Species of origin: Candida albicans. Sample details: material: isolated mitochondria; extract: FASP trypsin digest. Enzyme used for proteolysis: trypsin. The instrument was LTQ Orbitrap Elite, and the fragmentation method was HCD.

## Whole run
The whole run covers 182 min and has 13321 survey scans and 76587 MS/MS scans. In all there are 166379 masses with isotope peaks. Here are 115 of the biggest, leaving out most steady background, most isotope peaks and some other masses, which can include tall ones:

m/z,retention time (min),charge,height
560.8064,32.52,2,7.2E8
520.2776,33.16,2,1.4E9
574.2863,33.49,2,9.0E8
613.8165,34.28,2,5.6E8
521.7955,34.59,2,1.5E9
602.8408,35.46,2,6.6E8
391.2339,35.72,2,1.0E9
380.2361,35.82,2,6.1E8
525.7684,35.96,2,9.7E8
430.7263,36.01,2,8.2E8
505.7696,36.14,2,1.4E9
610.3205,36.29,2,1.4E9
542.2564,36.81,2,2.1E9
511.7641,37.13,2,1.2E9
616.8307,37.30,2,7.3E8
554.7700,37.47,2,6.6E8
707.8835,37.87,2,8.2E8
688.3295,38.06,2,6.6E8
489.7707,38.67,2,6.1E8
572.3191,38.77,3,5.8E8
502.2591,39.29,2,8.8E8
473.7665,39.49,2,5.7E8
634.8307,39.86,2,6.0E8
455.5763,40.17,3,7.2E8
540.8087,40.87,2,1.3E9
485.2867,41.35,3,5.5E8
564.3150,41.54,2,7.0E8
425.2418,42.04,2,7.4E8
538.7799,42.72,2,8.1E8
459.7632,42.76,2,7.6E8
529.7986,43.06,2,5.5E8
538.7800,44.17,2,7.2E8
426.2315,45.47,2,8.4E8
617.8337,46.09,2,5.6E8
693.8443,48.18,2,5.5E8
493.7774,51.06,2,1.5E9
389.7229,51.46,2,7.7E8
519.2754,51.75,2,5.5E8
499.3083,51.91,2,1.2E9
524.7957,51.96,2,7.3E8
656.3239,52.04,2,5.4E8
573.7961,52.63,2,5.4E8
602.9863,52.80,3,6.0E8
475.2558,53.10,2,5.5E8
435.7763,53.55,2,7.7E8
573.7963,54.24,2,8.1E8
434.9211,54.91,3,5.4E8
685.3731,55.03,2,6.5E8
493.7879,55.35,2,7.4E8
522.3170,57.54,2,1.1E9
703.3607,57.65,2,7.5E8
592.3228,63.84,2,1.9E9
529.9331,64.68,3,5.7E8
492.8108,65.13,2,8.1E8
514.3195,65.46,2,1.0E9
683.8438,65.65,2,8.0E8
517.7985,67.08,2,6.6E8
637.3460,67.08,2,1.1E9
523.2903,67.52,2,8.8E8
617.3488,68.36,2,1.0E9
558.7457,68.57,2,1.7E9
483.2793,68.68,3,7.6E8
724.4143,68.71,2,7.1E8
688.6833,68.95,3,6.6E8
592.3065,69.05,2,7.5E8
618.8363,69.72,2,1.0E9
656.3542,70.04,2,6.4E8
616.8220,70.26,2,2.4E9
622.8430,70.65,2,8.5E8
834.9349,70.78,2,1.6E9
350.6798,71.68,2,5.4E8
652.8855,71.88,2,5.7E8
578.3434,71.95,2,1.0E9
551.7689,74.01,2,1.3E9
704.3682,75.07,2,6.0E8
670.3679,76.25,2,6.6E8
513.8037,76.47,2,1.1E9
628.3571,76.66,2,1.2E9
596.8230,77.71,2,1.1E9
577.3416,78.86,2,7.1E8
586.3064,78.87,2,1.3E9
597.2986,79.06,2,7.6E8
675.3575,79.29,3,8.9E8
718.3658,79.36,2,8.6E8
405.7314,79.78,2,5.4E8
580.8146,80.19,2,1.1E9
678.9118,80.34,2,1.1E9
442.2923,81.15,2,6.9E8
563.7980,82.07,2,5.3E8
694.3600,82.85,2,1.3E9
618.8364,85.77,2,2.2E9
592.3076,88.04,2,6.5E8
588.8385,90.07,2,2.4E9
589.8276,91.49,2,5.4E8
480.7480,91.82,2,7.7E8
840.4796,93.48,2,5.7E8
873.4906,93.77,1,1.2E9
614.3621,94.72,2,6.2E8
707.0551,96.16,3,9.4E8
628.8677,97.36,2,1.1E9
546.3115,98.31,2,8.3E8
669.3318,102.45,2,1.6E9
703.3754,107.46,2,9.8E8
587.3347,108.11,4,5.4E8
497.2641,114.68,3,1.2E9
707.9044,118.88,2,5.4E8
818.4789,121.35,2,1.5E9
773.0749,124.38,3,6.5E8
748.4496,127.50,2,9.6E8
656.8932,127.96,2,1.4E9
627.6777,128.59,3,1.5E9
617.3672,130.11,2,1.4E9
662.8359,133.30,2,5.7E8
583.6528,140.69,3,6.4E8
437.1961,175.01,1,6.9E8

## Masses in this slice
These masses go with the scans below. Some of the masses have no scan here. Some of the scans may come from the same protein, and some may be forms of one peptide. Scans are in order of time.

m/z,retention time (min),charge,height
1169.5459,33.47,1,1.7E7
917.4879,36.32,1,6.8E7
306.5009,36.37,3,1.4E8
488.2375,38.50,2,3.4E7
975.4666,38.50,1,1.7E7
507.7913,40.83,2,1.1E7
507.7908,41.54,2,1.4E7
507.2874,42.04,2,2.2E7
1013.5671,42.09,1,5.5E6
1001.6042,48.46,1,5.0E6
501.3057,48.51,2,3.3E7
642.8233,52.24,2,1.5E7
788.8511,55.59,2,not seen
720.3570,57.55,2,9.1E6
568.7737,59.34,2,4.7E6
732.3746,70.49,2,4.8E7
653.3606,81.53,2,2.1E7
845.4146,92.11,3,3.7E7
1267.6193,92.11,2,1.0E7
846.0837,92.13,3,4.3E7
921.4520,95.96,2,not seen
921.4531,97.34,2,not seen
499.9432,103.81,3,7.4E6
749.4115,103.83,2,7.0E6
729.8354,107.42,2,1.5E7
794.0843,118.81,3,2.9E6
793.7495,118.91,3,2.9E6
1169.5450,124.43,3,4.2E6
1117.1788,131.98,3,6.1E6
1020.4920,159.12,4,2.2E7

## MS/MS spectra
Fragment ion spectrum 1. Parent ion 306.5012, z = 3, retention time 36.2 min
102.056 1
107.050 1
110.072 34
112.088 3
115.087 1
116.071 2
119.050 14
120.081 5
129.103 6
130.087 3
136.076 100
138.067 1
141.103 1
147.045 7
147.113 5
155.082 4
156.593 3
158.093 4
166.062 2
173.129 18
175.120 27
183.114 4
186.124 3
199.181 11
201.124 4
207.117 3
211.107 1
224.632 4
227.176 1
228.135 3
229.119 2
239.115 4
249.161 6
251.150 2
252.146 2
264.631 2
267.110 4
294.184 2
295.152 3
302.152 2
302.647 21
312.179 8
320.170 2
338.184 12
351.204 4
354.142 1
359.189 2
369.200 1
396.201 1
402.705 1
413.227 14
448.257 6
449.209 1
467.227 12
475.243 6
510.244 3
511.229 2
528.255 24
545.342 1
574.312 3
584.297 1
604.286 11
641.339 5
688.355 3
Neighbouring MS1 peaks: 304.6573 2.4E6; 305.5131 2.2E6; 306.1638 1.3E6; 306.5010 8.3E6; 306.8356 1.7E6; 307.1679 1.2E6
Ion assignments: [(175.120, "y1 +R"), (312.179, "y2 +H"), (156.593, "y2 2+"), (413.227, "y3 +T"), (207.117, "y3 2+"), (528.255, "y4 +D"), (264.631, "y4 2+"), (641.339, "y5 +I"), (252.146, "y6 3+ +L"), (158.093, "y1-NH3"), (295.152, "y2-NH3"), (396.201, "y3-NH3"), (510.244, "y4-H2O"), (511.229, "y4-NH3"), (369.200, "y6-NH3 2+"), (249.161, "a2"), (199.181, "int LI-CO"), (201.124, "int ID-CO"), (227.176, "int LI"), (229.119, "int ID"), (239.115, "int TH"), (354.142, "int DTH"), (467.227, "int IDTH"), (110.072, "H immonium"), (112.088, "R-NH3 immonium"), (136.076, "Y immonium")]
Candidate peptides:
1) YLIDTHR [99%]

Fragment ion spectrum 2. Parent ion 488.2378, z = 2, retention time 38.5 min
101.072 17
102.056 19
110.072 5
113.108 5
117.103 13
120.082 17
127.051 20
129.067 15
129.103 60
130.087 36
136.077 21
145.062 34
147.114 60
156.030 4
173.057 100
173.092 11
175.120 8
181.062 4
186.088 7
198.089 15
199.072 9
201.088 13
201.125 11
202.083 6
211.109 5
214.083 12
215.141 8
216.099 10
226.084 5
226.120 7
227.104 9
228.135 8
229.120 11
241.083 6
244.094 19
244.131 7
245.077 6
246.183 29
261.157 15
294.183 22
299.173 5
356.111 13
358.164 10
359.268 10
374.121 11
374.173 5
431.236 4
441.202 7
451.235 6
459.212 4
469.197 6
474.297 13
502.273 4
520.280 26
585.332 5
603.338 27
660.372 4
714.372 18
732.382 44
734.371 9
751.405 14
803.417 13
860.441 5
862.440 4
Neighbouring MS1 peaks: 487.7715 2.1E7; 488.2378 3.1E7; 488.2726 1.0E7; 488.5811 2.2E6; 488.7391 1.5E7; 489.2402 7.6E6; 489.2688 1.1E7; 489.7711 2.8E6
Ion assignments: [(147.114, "y1 +K"), (246.183, "y2 +V"), (359.268, "y3 +L"), (474.297, "y4 +D"), (603.338, "y5 +E"), (732.382, "y6 +E"), (803.417, "y7 +A"), (860.441, "y8 +G"), (173.057, "b2 +DG"), (244.094, "b3 +A"), (129.103, "y1-H2O"), (130.087, "y1-NH3"), (585.332, "y5-H2O"), (714.372, "y6-H2O"), (226.084, "b3-H2O"), (145.062, "a2"), (216.099, "a3"), (101.072, "int GA-CO"), (129.067, "int GA"), (173.092, "int AE-CO"), (201.088, "int AE"), (201.125, "int DL-CO"), (229.120, "int DL"), (245.077, "int ED"), (356.111, "int EED-H2O"), (358.164, "int EDL"), (374.121, "int EED"), (102.056, "E immonium")]
Candidate peptides:
1) DGAEEDLVK [99%]

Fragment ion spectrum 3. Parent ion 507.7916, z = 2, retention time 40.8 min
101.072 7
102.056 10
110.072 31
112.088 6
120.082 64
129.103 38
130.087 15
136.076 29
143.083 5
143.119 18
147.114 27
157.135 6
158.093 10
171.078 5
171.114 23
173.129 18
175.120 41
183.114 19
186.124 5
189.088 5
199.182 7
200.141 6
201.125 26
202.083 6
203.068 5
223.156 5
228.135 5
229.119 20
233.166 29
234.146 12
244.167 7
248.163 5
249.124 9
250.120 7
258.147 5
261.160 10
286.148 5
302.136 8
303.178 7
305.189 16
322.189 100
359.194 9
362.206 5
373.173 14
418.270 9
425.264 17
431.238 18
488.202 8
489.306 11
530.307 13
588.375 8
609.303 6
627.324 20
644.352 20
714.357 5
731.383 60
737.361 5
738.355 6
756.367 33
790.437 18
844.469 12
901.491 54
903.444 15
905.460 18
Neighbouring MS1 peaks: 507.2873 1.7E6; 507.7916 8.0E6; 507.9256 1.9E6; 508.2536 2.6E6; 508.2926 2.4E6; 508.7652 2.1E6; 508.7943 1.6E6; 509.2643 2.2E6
Ion assignments: [(175.120, "y1 +R"), (303.178, "y2 +Q"), (431.238, "y3 +Q"), (530.307, "y4 +V"), (644.352, "y5 +N"), (731.383, "y6 +S"), (844.469, "y7 +L"), (901.491, "y8 +G"), (171.114, "b2 +IG"), (158.093, "y1-NH3"), (627.324, "y5-NH3"), (714.357, "y6-NH3"), (143.119, "a2"), (258.147, "int GLS"), (101.072, "Q immonium"), (112.088, "R-NH3 immonium")]
Candidate peptides:
1) IGLSNVQQR [99%]

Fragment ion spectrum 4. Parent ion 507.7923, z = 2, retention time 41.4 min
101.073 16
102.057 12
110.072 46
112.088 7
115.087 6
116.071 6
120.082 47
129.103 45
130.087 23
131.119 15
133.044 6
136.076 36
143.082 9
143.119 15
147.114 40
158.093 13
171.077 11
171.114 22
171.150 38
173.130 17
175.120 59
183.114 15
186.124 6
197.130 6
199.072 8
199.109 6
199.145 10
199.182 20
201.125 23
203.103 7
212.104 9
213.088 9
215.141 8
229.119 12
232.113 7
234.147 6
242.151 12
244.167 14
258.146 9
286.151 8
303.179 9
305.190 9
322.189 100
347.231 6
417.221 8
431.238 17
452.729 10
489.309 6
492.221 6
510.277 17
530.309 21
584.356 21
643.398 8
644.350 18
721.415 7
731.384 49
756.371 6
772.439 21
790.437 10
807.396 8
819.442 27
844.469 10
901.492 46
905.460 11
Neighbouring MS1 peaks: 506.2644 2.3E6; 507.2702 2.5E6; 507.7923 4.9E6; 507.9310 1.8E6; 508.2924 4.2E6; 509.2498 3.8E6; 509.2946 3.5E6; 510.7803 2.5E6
The same precursor as scan 3. The peaks in common include scan 3's y1, y2, y3, y4, y5, y6, y7 and y8.
Ion assignments: [(175.120, "y1 +R"), (303.179, "y2 +Q"), (431.238, "y3 +Q"), (530.309, "y4 +V"), (644.350, "y5 +N"), (731.384, "y6 +S"), (844.469, "y7 +L"), (901.492, "y8 +G"), (171.114, "b2 +IG"), (158.093, "y1-NH3"), (286.151, "y2-NH3"), (143.119, "a2"), (258.146, "int GLS"), (112.088, "R-NH3 immonium")]
Candidate peptides:
1) IGLSNVQQR [99%]

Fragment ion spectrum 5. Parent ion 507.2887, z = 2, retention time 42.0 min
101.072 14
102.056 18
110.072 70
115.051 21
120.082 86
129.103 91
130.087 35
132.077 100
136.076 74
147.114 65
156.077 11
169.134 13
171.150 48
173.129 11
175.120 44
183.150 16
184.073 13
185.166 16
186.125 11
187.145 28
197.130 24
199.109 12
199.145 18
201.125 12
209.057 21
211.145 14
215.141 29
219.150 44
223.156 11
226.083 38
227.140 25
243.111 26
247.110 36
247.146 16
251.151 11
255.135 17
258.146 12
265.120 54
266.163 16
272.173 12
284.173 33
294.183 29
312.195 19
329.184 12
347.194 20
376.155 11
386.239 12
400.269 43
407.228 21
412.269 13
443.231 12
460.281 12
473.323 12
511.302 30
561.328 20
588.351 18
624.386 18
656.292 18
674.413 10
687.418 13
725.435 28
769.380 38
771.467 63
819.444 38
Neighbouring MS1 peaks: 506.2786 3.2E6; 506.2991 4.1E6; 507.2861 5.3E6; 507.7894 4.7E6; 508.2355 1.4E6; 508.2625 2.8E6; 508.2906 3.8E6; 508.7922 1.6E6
Ion assignments: [(147.114, "y1 +K"), (347.194, "y3 +AE"), (460.281, "y4 +L"), (561.328, "y5 +T"), (674.413, "y6 +L"), (771.467, "y7 +P"), (386.239, "y7 2+"), (243.111, "b2 +NQ"), (129.103, "y1-H2O"), (130.087, "y1-NH3"), (258.146, "y2-H2O"), (329.184, "y3-H2O"), (226.083, "b2-NH3"), (101.072, "Q immonium"), (102.056, "E immonium")]
Candidate peptides:
1) NQPLTLAEK [99%]

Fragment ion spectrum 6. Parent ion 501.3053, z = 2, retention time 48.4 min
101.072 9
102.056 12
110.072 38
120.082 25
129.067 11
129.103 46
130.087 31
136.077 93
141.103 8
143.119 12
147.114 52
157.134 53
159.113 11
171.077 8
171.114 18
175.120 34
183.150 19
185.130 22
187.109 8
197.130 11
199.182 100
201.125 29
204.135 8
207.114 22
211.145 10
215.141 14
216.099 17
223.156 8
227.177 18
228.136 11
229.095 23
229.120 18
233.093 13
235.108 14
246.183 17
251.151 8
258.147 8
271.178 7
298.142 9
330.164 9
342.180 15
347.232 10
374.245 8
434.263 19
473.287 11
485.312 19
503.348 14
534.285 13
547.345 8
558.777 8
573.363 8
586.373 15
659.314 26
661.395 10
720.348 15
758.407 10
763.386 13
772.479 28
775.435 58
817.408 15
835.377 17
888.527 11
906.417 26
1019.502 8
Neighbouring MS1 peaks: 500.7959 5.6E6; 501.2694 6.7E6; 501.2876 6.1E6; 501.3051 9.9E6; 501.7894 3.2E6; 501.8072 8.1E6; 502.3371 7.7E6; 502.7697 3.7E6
Ion assignments: [(147.114, "y1 +K"), (246.183, "y2 +V"), (347.232, "y3 +T"), (434.263, "y4 +S"), (547.345, "y5 +L"), (661.395, "y6 +N"), (775.435, "y7 +N"), (888.527, "y8 +I"), (227.177, "b2 +LI"), (129.103, "y1-H2O"), (130.087, "y1-NH3"), (758.407, "y7-NH3"), (199.182, "a2"), (342.180, "int INN")]
Candidate peptides:
1) LINNLSTVK [99%]

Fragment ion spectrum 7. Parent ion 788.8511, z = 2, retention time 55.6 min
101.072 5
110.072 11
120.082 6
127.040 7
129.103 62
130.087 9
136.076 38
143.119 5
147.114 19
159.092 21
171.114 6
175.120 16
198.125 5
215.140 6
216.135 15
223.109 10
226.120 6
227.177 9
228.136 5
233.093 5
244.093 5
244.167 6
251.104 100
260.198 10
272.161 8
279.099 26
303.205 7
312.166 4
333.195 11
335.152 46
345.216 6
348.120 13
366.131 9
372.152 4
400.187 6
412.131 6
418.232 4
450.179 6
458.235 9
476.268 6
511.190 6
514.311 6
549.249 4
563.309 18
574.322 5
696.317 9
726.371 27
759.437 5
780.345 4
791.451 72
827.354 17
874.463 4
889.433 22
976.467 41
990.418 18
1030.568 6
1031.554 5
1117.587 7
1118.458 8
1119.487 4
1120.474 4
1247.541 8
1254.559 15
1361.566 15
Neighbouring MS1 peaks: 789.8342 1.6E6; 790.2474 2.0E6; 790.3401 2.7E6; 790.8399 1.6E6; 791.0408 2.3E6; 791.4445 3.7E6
Ion assignments: [(175.120, "y1 +R"), (335.152, "y2 +C[Carbamidomethyl]"), (450.179, "y3 +D"), (549.249, "y4 +V"), (696.317, "y5 +F"), (827.354, "y6 +M"), (990.418, "y7 +Y"), (1247.541, "y9 +EQ"), (1361.566, "y10 +N"), (216.135, "b2 +SK"), (198.125, "b2-H2O"), (312.166, "b3-H2O"), (780.345, "precursor-NH3 2+"), (372.152, "int NEQ"), (101.072, "Q immonium"), (120.082, "F immonium"), (136.076, "Y immonium")]
Candidate peptides:
1) SKNEQYMFVDC[Carbamidomethyl]R [99%]

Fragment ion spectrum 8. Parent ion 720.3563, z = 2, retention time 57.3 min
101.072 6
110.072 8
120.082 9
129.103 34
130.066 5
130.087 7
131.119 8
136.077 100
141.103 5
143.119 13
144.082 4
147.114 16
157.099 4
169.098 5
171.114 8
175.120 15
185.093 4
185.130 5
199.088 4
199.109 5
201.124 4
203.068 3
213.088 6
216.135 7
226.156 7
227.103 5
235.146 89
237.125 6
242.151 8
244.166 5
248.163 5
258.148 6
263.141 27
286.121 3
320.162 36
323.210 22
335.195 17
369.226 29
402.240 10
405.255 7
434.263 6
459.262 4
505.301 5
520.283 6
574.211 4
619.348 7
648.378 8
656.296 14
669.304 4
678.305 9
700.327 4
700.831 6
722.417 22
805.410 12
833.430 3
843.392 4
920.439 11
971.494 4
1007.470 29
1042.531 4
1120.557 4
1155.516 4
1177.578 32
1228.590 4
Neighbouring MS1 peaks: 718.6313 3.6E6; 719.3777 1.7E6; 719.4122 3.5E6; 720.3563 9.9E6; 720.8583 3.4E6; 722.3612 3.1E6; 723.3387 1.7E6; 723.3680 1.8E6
Ion assignments: [(147.114, "y1 +K"), (248.163, "y2 +T"), (335.195, "y3 +S"), (434.263, "y4 +V"), (505.301, "y5 +A"), (619.348, "y6 +N"), (805.410, "y8 +GE"), (920.439, "y9 +D"), (1007.470, "y10 +S"), (1120.557, "y11 +L"), (1177.578, "y12 +G"), (263.141, "b2 +YV"), (320.162, "b3 +G"), (520.283, "b5 +LS"), (129.103, "y1-H2O"), (130.087, "y1-NH3"), (235.146, "a2"), (143.119, "int GL-CO"), (157.099, "int VG"), (171.114, "int GL"), (201.124, "int LS"), (203.068, "int SD"), (258.148, "int GLS"), (136.077, "Y immonium")]
Candidate peptides:
1) YVGLSDGENAVSTK [99%]

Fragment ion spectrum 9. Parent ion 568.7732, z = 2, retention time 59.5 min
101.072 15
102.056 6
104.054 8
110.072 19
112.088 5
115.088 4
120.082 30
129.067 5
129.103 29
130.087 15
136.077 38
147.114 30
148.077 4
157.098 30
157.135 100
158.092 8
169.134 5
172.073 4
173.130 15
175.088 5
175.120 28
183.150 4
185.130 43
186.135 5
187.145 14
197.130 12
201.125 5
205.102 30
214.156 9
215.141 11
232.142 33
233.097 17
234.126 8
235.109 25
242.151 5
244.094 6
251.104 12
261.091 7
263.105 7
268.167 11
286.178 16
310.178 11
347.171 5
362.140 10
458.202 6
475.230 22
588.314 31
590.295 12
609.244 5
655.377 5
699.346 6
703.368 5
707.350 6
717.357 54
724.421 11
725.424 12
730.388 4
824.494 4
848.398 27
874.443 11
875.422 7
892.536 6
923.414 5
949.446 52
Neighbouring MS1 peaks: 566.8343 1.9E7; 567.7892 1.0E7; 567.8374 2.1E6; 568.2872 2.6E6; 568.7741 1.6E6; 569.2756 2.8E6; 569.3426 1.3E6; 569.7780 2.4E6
Ion assignments: [(175.120, "y1 +R"), (590.295, "y5"), (874.443, "y8 +GNL"), (263.105, "b2 +DF"), (158.092, "y1-NH3"), (235.109, "a2"), (102.056, "E immonium"), (112.088, "R-NH3 immonium"), (120.082, "F immonium")]
Candidate peptides:
1) DFGNLTNAER [90%]
Probably co-isolated: AITMEINEGR, charge 2, m/z 567.29; its peaks: b2 185.130, y2 232.142, b3 286.178, y4 475.230, y5 588.314, y6 717.357, y7 848.398, y8 949.446

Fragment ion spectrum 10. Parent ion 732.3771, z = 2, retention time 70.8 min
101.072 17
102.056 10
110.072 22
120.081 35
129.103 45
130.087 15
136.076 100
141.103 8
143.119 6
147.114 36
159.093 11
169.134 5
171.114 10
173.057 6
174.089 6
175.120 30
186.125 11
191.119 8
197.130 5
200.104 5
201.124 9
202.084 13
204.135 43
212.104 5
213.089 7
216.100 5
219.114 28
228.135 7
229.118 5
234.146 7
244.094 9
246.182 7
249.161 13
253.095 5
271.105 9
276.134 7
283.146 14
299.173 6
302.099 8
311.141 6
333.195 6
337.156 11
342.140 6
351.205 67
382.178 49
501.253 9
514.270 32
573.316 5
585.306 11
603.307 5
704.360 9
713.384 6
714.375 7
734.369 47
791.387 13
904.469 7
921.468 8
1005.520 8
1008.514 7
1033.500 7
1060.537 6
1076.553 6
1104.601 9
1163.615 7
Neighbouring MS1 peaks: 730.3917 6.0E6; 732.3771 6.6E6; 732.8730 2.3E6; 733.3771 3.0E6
Ion assignments: [(147.114, "y1 +K"), (1104.601, "y9"), (202.084, "b2 +NS"), (129.103, "y1-H2O"), (130.087, "y1-NH3"), (271.105, "b3-H2O"), (342.140, "b4-H2O"), (174.089, "a2"), (102.056, "E immonium"), (136.076, "Y immonium")]
Candidate peptides:
1) NSSAPVINEYELK [35%]
2) WGDPQEALSKFGK via the M+1 peak [5%]

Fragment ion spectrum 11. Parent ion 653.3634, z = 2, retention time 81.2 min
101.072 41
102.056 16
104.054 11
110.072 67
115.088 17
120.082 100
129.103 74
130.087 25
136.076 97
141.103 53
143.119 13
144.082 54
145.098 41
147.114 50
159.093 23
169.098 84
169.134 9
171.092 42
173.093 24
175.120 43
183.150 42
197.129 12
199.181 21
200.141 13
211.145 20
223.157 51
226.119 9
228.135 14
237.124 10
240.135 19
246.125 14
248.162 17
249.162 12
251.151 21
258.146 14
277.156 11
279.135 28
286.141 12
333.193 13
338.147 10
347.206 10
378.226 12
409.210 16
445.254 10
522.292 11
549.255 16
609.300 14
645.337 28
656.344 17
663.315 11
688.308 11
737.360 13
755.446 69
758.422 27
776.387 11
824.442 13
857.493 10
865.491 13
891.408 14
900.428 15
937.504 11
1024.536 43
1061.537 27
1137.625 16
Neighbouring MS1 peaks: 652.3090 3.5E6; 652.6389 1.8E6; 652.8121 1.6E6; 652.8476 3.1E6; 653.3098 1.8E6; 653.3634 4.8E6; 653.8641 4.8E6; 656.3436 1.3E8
Ion assignments: [(147.114, "y1 +K"), (409.210, "y3 +FD"), (522.292, "y4 +L"), (937.504, "y8"), (1024.536, "y9 +S"), (1137.625, "y10 +I"), (169.098, "b2 +AP"), (129.103, "y1-H2O"), (130.087, "y1-NH3"), (141.103, "a2"), (120.082, "F immonium")]
Candidate peptides:
1) APISTTNVLFDK [90%]

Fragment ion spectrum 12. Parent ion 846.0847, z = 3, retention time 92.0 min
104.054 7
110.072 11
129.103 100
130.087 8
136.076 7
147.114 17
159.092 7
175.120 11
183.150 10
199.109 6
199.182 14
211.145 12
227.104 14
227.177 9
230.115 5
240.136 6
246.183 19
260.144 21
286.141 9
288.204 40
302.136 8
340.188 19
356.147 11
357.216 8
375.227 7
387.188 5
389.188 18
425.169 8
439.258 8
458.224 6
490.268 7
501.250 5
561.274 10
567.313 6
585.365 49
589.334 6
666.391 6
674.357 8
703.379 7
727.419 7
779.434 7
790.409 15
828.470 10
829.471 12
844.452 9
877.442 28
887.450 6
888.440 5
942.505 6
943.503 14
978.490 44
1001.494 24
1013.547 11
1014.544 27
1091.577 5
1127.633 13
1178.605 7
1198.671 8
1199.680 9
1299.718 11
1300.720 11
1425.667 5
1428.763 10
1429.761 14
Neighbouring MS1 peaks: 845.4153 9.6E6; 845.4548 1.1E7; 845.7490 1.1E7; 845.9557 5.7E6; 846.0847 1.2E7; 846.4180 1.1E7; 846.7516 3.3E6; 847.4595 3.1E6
Ion assignments: [(175.120, "y1 +R"), (288.204, "y2 +I"), (490.268, "y4 +SD"), (589.334, "y5 +V"), (703.379, "y6 +N"), (790.409, "y7 +S"), (877.442, "y8 +S"), (978.490, "y9 +T"), (1091.577, "y10 +L"), (1178.605, "y11 +S"), (227.177, "b2 +IL"), (727.419, "b6"), (887.450, "b7 +C[Carbamidomethyl]"), (1001.494, "b8 +N"), (501.250, "b8 2+"), (1425.667, "b12-H2O"), (199.182, "a2"), (302.136, "int VSD"), (356.147, "int PEE"), (110.072, "H immonium"), (136.076, "Y immonium")]
Candidate peptides:
1) ILYSHLC[Carbamidomethyl]NPEESLTSSNVSDIR via the M+2 peak [99%]

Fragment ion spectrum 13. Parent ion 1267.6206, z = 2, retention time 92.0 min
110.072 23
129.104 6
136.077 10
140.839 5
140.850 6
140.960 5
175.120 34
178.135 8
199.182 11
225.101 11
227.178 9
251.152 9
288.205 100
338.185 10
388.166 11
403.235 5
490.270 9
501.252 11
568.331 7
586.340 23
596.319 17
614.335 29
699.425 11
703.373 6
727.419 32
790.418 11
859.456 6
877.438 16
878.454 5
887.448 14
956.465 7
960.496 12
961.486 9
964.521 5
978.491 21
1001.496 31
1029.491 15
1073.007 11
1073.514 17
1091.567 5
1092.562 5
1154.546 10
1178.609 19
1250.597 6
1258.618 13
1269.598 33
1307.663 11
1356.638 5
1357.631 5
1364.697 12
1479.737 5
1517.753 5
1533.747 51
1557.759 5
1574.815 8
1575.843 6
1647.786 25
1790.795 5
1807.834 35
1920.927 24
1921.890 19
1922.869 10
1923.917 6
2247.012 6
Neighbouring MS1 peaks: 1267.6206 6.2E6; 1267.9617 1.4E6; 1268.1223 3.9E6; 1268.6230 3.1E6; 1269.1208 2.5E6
Ion assignments: [(175.120, "y1 +R"), (288.205, "y2 +I"), (403.235, "y3 +D"), (490.270, "y4 +S"), (703.373, "y6 +NV"), (790.418, "y7 +S"), (877.438, "y8 +S"), (978.491, "y9 +T"), (1091.567, "y10 +L"), (1178.609, "y11 +S"), (1307.663, "y12 +E"), (1533.747, "y14 +PE"), (1647.786, "y15 +N"), (1807.834, "y16 +C[Carbamidomethyl]"), (1920.927, "y17 +L"), (1029.491, "y18 2+ +H"), (1073.007, "y19 2+ +S"), (1154.546, "y20 2+ +Y"), (227.178, "b2 +IL"), (614.335, "b5 +YSH"), (727.419, "b6 +L"), (887.448, "b7 +C[Carbamidomethyl]"), (1001.496, "b8 +N"), (1356.638, "b11 +PEE"), (2247.012, "b20"), (960.496, "y9-H2O"), (1790.795, "y16-NH3"), (596.319, "b5-H2O"), (199.182, "a2"), (586.340, "a5"), (699.425, "a6"), (859.456, "a7"), (1258.618, "precursor-H2O 2+"), (225.101, "int SH"), (251.152, "int HL"), (338.185, "int SHL"), (388.166, "int YSH"), (501.252, "int LYSH"), (110.072, "H immonium"), (136.077, "Y immonium"), (1073.514, "y19 2+ iso1"), (1092.562, "y10 iso1"), (1357.631, "b11 iso1")]
Candidate peptides:
1) ILYSHLC[Carbamidomethyl]NPEESLTSSNVSDIR [99%]

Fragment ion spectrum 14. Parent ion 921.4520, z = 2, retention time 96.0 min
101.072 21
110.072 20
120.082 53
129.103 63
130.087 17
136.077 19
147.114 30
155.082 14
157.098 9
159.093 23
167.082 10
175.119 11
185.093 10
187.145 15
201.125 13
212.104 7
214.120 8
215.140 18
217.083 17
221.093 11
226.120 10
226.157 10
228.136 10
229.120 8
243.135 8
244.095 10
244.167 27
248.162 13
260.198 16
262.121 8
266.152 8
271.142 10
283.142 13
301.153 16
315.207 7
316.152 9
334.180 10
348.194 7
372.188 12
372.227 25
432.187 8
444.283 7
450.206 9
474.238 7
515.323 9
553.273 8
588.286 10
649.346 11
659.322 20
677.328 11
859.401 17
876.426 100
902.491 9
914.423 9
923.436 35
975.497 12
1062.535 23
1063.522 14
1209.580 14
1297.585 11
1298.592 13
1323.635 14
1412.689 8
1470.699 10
Ion assignments: [(175.119, "y1 +R"), (553.273, "y4 +YQS"), (876.426, "y7 +PPE"), (975.497, "y8 +V"), (1062.535, "y9 +S"), (1209.580, "y10 +F"), (1323.635, "y11 +N"), (1470.699, "y12 +F"), (301.153, "b3 +ATQ"), (372.188, "b4 +A"), (1063.522, "b10"), (859.401, "y7-NH3"), (155.082, "b2-H2O"), (283.142, "b3-H2O"), (334.180, "int FSV"), (101.072, "Q immonium"), (120.082, "F immonium"), (136.077, "Y immonium")]
Candidate peptides:
1) ATQAFNFSVPPEYQSR [99%]

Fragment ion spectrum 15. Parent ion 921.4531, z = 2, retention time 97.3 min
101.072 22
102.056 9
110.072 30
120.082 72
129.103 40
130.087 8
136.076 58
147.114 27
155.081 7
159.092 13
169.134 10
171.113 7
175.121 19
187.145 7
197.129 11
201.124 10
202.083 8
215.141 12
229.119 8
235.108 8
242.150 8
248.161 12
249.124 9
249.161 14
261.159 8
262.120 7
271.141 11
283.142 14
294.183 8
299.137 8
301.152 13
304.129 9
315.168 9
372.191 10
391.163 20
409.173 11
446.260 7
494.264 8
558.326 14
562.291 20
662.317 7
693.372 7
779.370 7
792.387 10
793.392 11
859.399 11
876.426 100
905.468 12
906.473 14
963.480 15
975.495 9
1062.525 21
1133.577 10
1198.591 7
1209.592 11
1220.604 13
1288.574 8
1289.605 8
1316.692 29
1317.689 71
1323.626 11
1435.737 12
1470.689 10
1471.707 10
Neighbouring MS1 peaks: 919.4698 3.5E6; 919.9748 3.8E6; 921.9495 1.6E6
The same precursor as scan 14. Recurring here: that scan's b4, y1, y7, y8, y9, y10, y11 and y12.
Ion assignments: [(175.121, "y1 +R"), (779.370, "y6"), (876.426, "y7 +P"), (975.495, "y8 +V"), (1062.525, "y9 +S"), (1209.592, "y10 +F"), (1323.626, "y11 +N"), (662.317, "y11 2+"), (1470.689, "y12 +F"), (301.152, "b3 +ATQ"), (372.191, "b4 +A"), (1289.605, "b12"), (859.399, "y7-NH3"), (155.081, "b2-H2O"), (283.142, "b3-H2O"), (294.183, "int VPP"), (101.072, "Q immonium"), (102.056, "E immonium"), (120.082, "F immonium"), (136.076, "Y immonium")]
Candidate peptides:
1) ATQAFNFSVPPEYQSR [99%]

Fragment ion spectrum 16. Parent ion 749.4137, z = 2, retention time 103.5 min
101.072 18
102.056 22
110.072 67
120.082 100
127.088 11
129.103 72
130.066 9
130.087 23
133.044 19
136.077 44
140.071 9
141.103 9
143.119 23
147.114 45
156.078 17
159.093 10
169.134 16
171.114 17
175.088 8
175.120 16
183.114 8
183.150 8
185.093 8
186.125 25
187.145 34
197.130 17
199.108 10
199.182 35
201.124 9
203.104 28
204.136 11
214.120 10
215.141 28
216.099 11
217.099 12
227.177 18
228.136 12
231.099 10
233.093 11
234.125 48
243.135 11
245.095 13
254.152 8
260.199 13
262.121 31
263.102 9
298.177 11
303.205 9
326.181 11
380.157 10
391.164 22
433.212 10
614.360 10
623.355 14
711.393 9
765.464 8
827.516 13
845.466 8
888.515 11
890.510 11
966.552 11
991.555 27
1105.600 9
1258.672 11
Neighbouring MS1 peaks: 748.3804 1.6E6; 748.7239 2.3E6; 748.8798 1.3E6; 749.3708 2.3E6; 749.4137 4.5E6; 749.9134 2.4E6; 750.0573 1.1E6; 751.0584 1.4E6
Ion assignments: [(147.114, "y1 +K"), (966.552, "y9"), (171.114, "b2 +GL"), (433.212, "b4 +FD"), (129.103, "y1-H2O"), (130.087, "y1-NH3"), (201.124, "y2-NH3"), (143.119, "a2"), (102.056, "E immonium"), (110.072, "H immonium"), (120.082, "F immonium")]
Candidate peptides:
1) GLFDVAAIHEINAK [55%]

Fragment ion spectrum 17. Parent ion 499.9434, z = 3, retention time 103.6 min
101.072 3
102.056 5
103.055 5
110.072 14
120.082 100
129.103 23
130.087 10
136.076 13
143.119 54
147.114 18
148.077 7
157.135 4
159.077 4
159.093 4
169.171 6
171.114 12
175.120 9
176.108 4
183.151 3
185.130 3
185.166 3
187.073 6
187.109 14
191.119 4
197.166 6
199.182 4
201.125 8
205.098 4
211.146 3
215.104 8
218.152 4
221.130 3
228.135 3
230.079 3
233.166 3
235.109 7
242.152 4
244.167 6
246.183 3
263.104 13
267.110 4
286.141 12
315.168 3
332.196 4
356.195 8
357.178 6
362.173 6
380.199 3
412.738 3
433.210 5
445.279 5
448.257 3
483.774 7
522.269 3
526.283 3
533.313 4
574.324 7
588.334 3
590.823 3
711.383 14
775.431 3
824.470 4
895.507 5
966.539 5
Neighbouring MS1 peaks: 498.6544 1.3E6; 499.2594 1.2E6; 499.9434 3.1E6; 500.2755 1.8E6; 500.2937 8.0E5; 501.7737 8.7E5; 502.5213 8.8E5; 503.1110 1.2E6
Ion assignments: [(147.114, "y1 +K"), (218.152, "y2 +A"), (332.196, "y3 +N"), (445.279, "y4 +I"), (574.324, "y5 +E"), (711.383, "y6 +H"), (356.195, "y6 2+"), (824.470, "y7 +I"), (412.738, "y7 2+"), (895.507, "y8 +A"), (448.257, "y8 2+"), (966.539, "y9 +A"), (483.774, "y9 2+"), (533.313, "y10 2+ +V"), (590.823, "y11 2+ +D"), (171.114, "b2 +GL"), (433.210, "b4 +FD"), (129.103, "y1-H2O"), (130.087, "y1-NH3"), (201.125, "y2-NH3"), (315.168, "y3-NH3"), (143.119, "a2"), (157.135, "int AI-CO"), (185.130, "int AI"), (187.109, "int DV-CO"), (215.104, "int DV"), (228.135, "int IN"), (235.109, "int FD-CO"), (242.152, "int VAA"), (263.104, "int FD"), (267.110, "int HE"), (286.141, "int DVA"), (357.178, "int EIN"), (362.173, "int FDV"), (102.056, "E immonium"), (110.072, "H immonium"), (120.082, "F immonium")]
Candidate peptides:
1) GLFDVAAIHEINAK [99%]

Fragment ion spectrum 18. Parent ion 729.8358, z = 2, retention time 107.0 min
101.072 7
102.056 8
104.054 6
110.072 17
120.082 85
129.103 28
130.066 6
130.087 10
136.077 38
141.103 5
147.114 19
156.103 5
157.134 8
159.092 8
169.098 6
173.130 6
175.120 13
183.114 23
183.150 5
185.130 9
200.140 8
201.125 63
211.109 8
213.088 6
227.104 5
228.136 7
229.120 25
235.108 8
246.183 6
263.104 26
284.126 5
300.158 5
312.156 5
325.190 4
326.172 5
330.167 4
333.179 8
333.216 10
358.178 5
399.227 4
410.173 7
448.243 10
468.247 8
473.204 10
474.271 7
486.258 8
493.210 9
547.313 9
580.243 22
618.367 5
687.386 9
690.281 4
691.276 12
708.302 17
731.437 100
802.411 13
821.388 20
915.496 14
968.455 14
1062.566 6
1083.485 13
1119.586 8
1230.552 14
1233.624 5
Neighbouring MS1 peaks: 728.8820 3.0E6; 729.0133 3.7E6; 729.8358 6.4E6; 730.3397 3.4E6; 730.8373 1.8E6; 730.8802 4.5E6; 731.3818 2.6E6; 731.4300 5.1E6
Ion assignments: [(147.114, "y1 +K"), (333.179, "y3 +GE"), (493.210, "y4 +C[Carbamidomethyl]"), (580.243, "y5 +S"), (708.302, "y6 +Q"), (821.388, "y7 +L"), (968.455, "y8 +F"), (1083.485, "y9 +D"), (1230.552, "y10 +F"), (229.120, "b2 +EV"), (129.103, "y1-H2O"), (130.087, "y1-NH3"), (691.276, "y6-NH3"), (211.109, "b2-H2O"), (358.178, "b3-H2O"), (473.204, "b4-H2O"), (102.056, "a1"), (201.125, "a2"), (235.108, "int FD-CO"), (263.104, "int FD"), (410.173, "int FDF"), (101.072, "Q immonium"), (120.082, "F immonium")]
Candidate peptides:
1) EVFDFLQSC[Carbamidomethyl]GEK [99%]

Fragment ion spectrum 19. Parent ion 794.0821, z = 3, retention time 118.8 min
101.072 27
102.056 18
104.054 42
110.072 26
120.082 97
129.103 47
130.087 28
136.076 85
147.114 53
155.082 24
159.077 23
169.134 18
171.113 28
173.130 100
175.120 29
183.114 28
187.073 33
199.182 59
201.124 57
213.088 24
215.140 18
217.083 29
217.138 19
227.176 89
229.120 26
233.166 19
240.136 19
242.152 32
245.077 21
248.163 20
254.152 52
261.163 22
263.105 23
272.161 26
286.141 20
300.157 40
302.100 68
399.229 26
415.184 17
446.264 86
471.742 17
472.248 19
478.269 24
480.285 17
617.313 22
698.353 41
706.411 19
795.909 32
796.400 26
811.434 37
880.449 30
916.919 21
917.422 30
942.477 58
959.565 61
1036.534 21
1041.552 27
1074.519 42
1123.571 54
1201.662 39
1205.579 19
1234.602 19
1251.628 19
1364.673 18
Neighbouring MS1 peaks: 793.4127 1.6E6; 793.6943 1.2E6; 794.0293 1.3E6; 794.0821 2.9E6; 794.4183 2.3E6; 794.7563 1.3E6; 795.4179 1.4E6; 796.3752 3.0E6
Ion assignments: [(147.114, "y1 +K"), (248.163, "y2 +T"), (446.264, "y4 +PT"), (706.411, "y6 +FL"), (959.565, "y9 +PGV"), (480.285, "y9 2+"), (201.124, "b2 +LS"), (472.248, "b4 +RD"), (698.353, "b6 +PE"), (811.434, "b7 +I"), (942.477, "b8 +M"), (471.742, "b8 2+"), (1041.552, "b9 +V"), (129.103, "y1-H2O"), (130.087, "y1-NH3"), (183.114, "b2-H2O"), (173.130, "a2"), (254.152, "int PGV"), (300.157, "int PTT"), (102.056, "E immonium"), (104.054, "M immonium"), (120.082, "F immonium"), (136.076, "Y immonium")]
Candidate peptides:
1) LSRDPEIMVYDTPGVFLPTTK via the M+1 peak [99%]

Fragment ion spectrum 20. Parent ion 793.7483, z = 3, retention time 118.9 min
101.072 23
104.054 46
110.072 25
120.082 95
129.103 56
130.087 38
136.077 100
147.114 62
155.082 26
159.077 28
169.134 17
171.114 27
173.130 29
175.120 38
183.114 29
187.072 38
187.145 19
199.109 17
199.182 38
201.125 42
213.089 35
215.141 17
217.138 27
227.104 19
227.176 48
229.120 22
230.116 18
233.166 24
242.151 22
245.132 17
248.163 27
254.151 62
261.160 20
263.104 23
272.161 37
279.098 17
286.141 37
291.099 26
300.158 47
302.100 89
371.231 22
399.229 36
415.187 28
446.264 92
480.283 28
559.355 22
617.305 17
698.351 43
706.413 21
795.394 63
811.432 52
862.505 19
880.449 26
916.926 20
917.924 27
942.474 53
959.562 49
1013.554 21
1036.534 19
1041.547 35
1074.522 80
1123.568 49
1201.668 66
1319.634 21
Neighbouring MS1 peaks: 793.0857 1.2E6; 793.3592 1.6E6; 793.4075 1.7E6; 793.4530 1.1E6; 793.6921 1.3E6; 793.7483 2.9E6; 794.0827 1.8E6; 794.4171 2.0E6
Ion assignments: [(147.114, "y1 +K"), (248.163, "y2 +T"), (446.264, "y4 +PT"), (559.355, "y5 +L"), (706.413, "y6 +F"), (862.505, "y8 +GV"), (959.562, "y9 +P"), (480.283, "y9 2+"), (201.125, "b2 +LS"), (698.351, "b6"), (811.432, "b7 +I"), (942.474, "b8 +M"), (1041.547, "b9 +V"), (1319.634, "b11 +YD"), (129.103, "y1-H2O"), (130.087, "y1-NH3"), (183.114, "b2-H2O"), (173.130, "a2"), (1013.554, "a9"), (254.151, "int PGV"), (300.158, "int PTT"), (104.054, "M immonium"), (120.082, "F immonium"), (136.077, "Y immonium")]
Candidate peptides:
1) LSRDPEIMVYDTPGVFLPTTK [99%]

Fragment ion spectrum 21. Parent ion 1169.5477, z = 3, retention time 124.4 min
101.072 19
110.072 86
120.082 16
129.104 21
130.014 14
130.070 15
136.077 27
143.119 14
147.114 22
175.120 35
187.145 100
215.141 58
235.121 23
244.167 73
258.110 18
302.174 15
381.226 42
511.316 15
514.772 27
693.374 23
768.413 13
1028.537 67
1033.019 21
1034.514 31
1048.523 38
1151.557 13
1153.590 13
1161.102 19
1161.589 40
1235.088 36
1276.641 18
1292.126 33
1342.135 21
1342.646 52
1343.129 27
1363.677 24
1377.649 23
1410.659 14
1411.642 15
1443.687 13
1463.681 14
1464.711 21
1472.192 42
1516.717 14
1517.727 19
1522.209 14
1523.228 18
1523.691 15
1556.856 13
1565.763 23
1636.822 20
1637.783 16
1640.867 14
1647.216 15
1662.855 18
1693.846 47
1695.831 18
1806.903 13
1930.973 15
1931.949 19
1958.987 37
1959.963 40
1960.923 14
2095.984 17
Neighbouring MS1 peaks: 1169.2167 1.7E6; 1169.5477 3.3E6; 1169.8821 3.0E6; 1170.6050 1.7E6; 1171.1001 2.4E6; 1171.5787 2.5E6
Ion assignments: [(175.120, "y1 +R"), (511.316, "y4 +AHK"), (768.413, "y6 +QE"), (1028.537, "y8 +PY"), (514.772, "y8 2+"), (1276.641, "y10 +TF"), (1363.677, "y11 +S"), (1464.711, "y12 +T"), (1565.763, "y13 +T"), (1636.822, "y14 +A"), (1693.846, "y15 +G"), (1806.903, "y16 +I"), (1235.088, "y22 2+"), (1342.135, "y24 2+ +TI"), (1377.649, "y25 2+ +A"), (1522.209, "y28 2+ +TGM"), (215.141, "b2 +TL"), (302.174, "b3 +S"), (187.145, "a2"), (258.110, "int QE"), (101.072, "Q immonium"), (110.072, "H immonium"), (120.082, "F immonium"), (136.077, "Y immonium"), (1342.646, "y24 2+ iso1")]
Candidate peptides:
1) TLSC[Carbamidomethyl]TGMATIC[Carbamidomethyl]NMGAEIGATTSTFPYQEAHKR via the M+2 peak [99%]

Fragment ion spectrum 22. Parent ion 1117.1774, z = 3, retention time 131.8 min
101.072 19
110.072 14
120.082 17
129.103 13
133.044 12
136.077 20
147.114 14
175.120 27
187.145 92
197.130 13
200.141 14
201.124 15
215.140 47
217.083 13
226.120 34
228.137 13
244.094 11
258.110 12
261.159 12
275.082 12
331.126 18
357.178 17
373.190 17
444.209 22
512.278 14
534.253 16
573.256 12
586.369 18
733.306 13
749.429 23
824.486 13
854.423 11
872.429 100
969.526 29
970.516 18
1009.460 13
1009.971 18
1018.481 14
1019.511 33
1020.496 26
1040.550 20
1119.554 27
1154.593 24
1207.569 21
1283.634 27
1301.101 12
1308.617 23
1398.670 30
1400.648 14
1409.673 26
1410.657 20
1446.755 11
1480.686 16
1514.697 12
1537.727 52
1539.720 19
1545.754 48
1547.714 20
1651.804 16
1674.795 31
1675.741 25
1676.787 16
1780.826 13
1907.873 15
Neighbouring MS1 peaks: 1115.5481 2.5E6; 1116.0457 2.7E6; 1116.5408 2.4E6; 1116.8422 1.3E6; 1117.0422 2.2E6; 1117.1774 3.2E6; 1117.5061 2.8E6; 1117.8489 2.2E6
Ion assignments: [(147.114, "y1 +K"), (872.429, "y7"), (1019.511, "y8 +F"), (1207.569, "y10 +ST"), (1308.617, "y11 +T"), (1409.673, "y12 +T"), (1480.686, "y13 +A"), (1537.727, "y14 +G"), (215.140, "b2 +TL"), (129.103, "y1-H2O"), (854.423, "y7-H2O"), (197.130, "b2-H2O"), (733.306, "b7-H2O"), (1018.481, "b10-H2O"), (187.145, "a2"), (258.110, "int GAE"), (101.072, "Q immonium"), (110.072, "H immonium"), (120.082, "F immonium"), (133.044, "C(cam) immonium"), (136.077, "Y immonium")]
Candidate peptides:
1) TLSC[Carbamidomethyl]TGMATIC[Carbamidomethyl]NMGAEIGATTSTFPYQEAHK via the M+1 peak [85%]

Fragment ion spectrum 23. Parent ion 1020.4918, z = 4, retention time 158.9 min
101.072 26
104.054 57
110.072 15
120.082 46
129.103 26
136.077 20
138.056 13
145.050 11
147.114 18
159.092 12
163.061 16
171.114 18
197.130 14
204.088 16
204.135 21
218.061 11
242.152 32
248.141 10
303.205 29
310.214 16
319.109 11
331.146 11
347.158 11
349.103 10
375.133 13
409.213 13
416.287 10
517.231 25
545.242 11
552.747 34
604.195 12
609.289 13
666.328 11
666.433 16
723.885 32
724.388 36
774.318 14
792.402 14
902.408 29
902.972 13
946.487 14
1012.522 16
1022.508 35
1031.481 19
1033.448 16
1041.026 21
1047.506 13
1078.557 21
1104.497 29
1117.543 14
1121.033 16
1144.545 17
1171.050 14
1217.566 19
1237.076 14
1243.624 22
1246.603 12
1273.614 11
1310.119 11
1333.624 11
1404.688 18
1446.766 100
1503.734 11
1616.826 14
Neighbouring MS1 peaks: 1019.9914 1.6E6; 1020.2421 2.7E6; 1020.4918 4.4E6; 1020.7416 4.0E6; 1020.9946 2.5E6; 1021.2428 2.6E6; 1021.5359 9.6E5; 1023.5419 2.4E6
Ion assignments: [(147.114, "y1 +K"), (204.135, "y2 +G"), (303.205, "y3 +V"), (416.287, "y4 +I"), (666.433, "y6 +HL"), (1078.557, "y9 +HC[Carbamidomethyl]D"), (1446.766, "y13"), (723.885, "y13 2+"), (1616.826, "y15 +AV"), (902.972, "y17 2+ +ST"), (946.487, "y18 2+ +S"), (1171.050, "y22 2+"), (1310.119, "y24 2+ +FM"), (171.114, "b2 +VA"), (545.242, "b5 +MQD"), (902.408, "b9"), (1033.448, "b10 +M"), (1104.497, "b11 +A"), (1217.566, "b12 +L"), (129.103, "y1-H2O"), (197.130, "int VP"), (218.061, "int C[Carbamidomethyl]G"), (242.152, "int LQ"), (319.109, "int TC[Carbamidomethyl]G"), (331.146, "int AMQ"), (347.158, "int SSTA"), (349.103, "int C[Carbamidomethyl]GM"), (375.133, "int MQD"), (101.072, "Q immonium"), (104.054, "M immonium"), (110.072, "H immonium"), (120.082, "F immonium"), (724.388, "y13 2+ iso1")]
Candidate peptides:
1) VAMQDASAQMALLQFMTC[Carbamidomethyl]GMSSTAVPASIHC[Carbamidomethyl]DHLIVGK via the M+2 peak [90%]

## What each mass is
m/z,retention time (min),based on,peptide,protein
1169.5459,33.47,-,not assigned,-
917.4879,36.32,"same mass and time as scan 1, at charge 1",YLIDTHR,ACO2
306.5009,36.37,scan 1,YLIDTHR,ACO2
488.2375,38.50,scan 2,DGAEEDLVK,ACO2
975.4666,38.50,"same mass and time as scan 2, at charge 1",DGAEEDLVK,ACO2
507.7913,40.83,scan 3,IGLSNVQQR,MTG1
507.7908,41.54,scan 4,IGLSNVQQR,MTG1
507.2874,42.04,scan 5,NQPLTLAEK,ACO2
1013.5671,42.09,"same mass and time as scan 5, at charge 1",NQPLTLAEK,ACO2
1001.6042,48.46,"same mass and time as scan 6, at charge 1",LINNLSTVK,ACO2
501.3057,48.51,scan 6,LINNLSTVK,ACO2
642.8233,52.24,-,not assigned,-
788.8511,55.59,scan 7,SKNEQYMFVDC[Carbamidomethyl]R,MTG1
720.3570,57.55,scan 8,YVGLSDGENAVSTK,MTG1
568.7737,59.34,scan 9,DFGNLTNAER,MTG1
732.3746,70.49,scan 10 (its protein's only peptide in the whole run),NSSAPVINEYELK (only a guess),"SAK1, if the peptide is right (rests on one peptide)"
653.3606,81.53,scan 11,APISTTNVLFDK,MTG1
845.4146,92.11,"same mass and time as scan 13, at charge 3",ILYSHLC[Carbamidomethyl]NPEESLTSSNVSDIR,ACO2
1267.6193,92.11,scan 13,ILYSHLC[Carbamidomethyl]NPEESLTSSNVSDIR,ACO2
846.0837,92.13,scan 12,ILYSHLC[Carbamidomethyl]NPEESLTSSNVSDIR via the M+2 peak,ACO2
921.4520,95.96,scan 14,ATQAFNFSVPPEYQSR,ACO2
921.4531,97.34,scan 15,ATQAFNFSVPPEYQSR,ACO2
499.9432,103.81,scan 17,GLFDVAAIHEINAK,MTG1
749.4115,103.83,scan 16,GLFDVAAIHEINAK (uncertain),"MTG1, if the peptide is right"
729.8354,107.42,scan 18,EVFDFLQSC[Carbamidomethyl]GEK,ACO2
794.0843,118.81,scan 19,LSRDPEIMVYDTPGVFLPTTK via the M+1 peak,MTG1
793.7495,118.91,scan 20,LSRDPEIMVYDTPGVFLPTTK,MTG1
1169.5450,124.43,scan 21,TLSC[Carbamidomethyl]TGMATIC[Carbamidomethyl]NMGAEIGATTSTFPYQEAHKR via the M+2 peak,ACO2
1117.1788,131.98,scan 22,TLSC[Carbamidomethyl]TGMATIC[Carbamidomethyl]NMGAEIGATTSTFPYQEAHK via the M+1 peak,ACO2
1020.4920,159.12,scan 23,VAMQDASAQMALLQFMTC[Carbamidomethyl]GMSSTAVPASIHC[Carbamidomethyl]DHLIVGK via the M+2 peak,ACO2

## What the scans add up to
- Scans 1, 2, 5, 6, 12, 13, 14, 15, 18, 21, 22 and 23: 10 peptides of Aconitate hydratase, mitochondrial (ACO2, A0A1D8PT27). These scans cover residues 18-33, 40-48, 53-83, 95-141, 148-159 and 273-311 of its 791 residues.
- Scans 3, 4, 7, 8, 9, 11, 17, 19 and 20: 7 peptides of GTPase (MTG1, Q59UI0). These scans cover residues 48-59, 89-100, 148-161, 184-204, 300-323 and 326-334 of its 368 residues. Scan 16 may belong here too.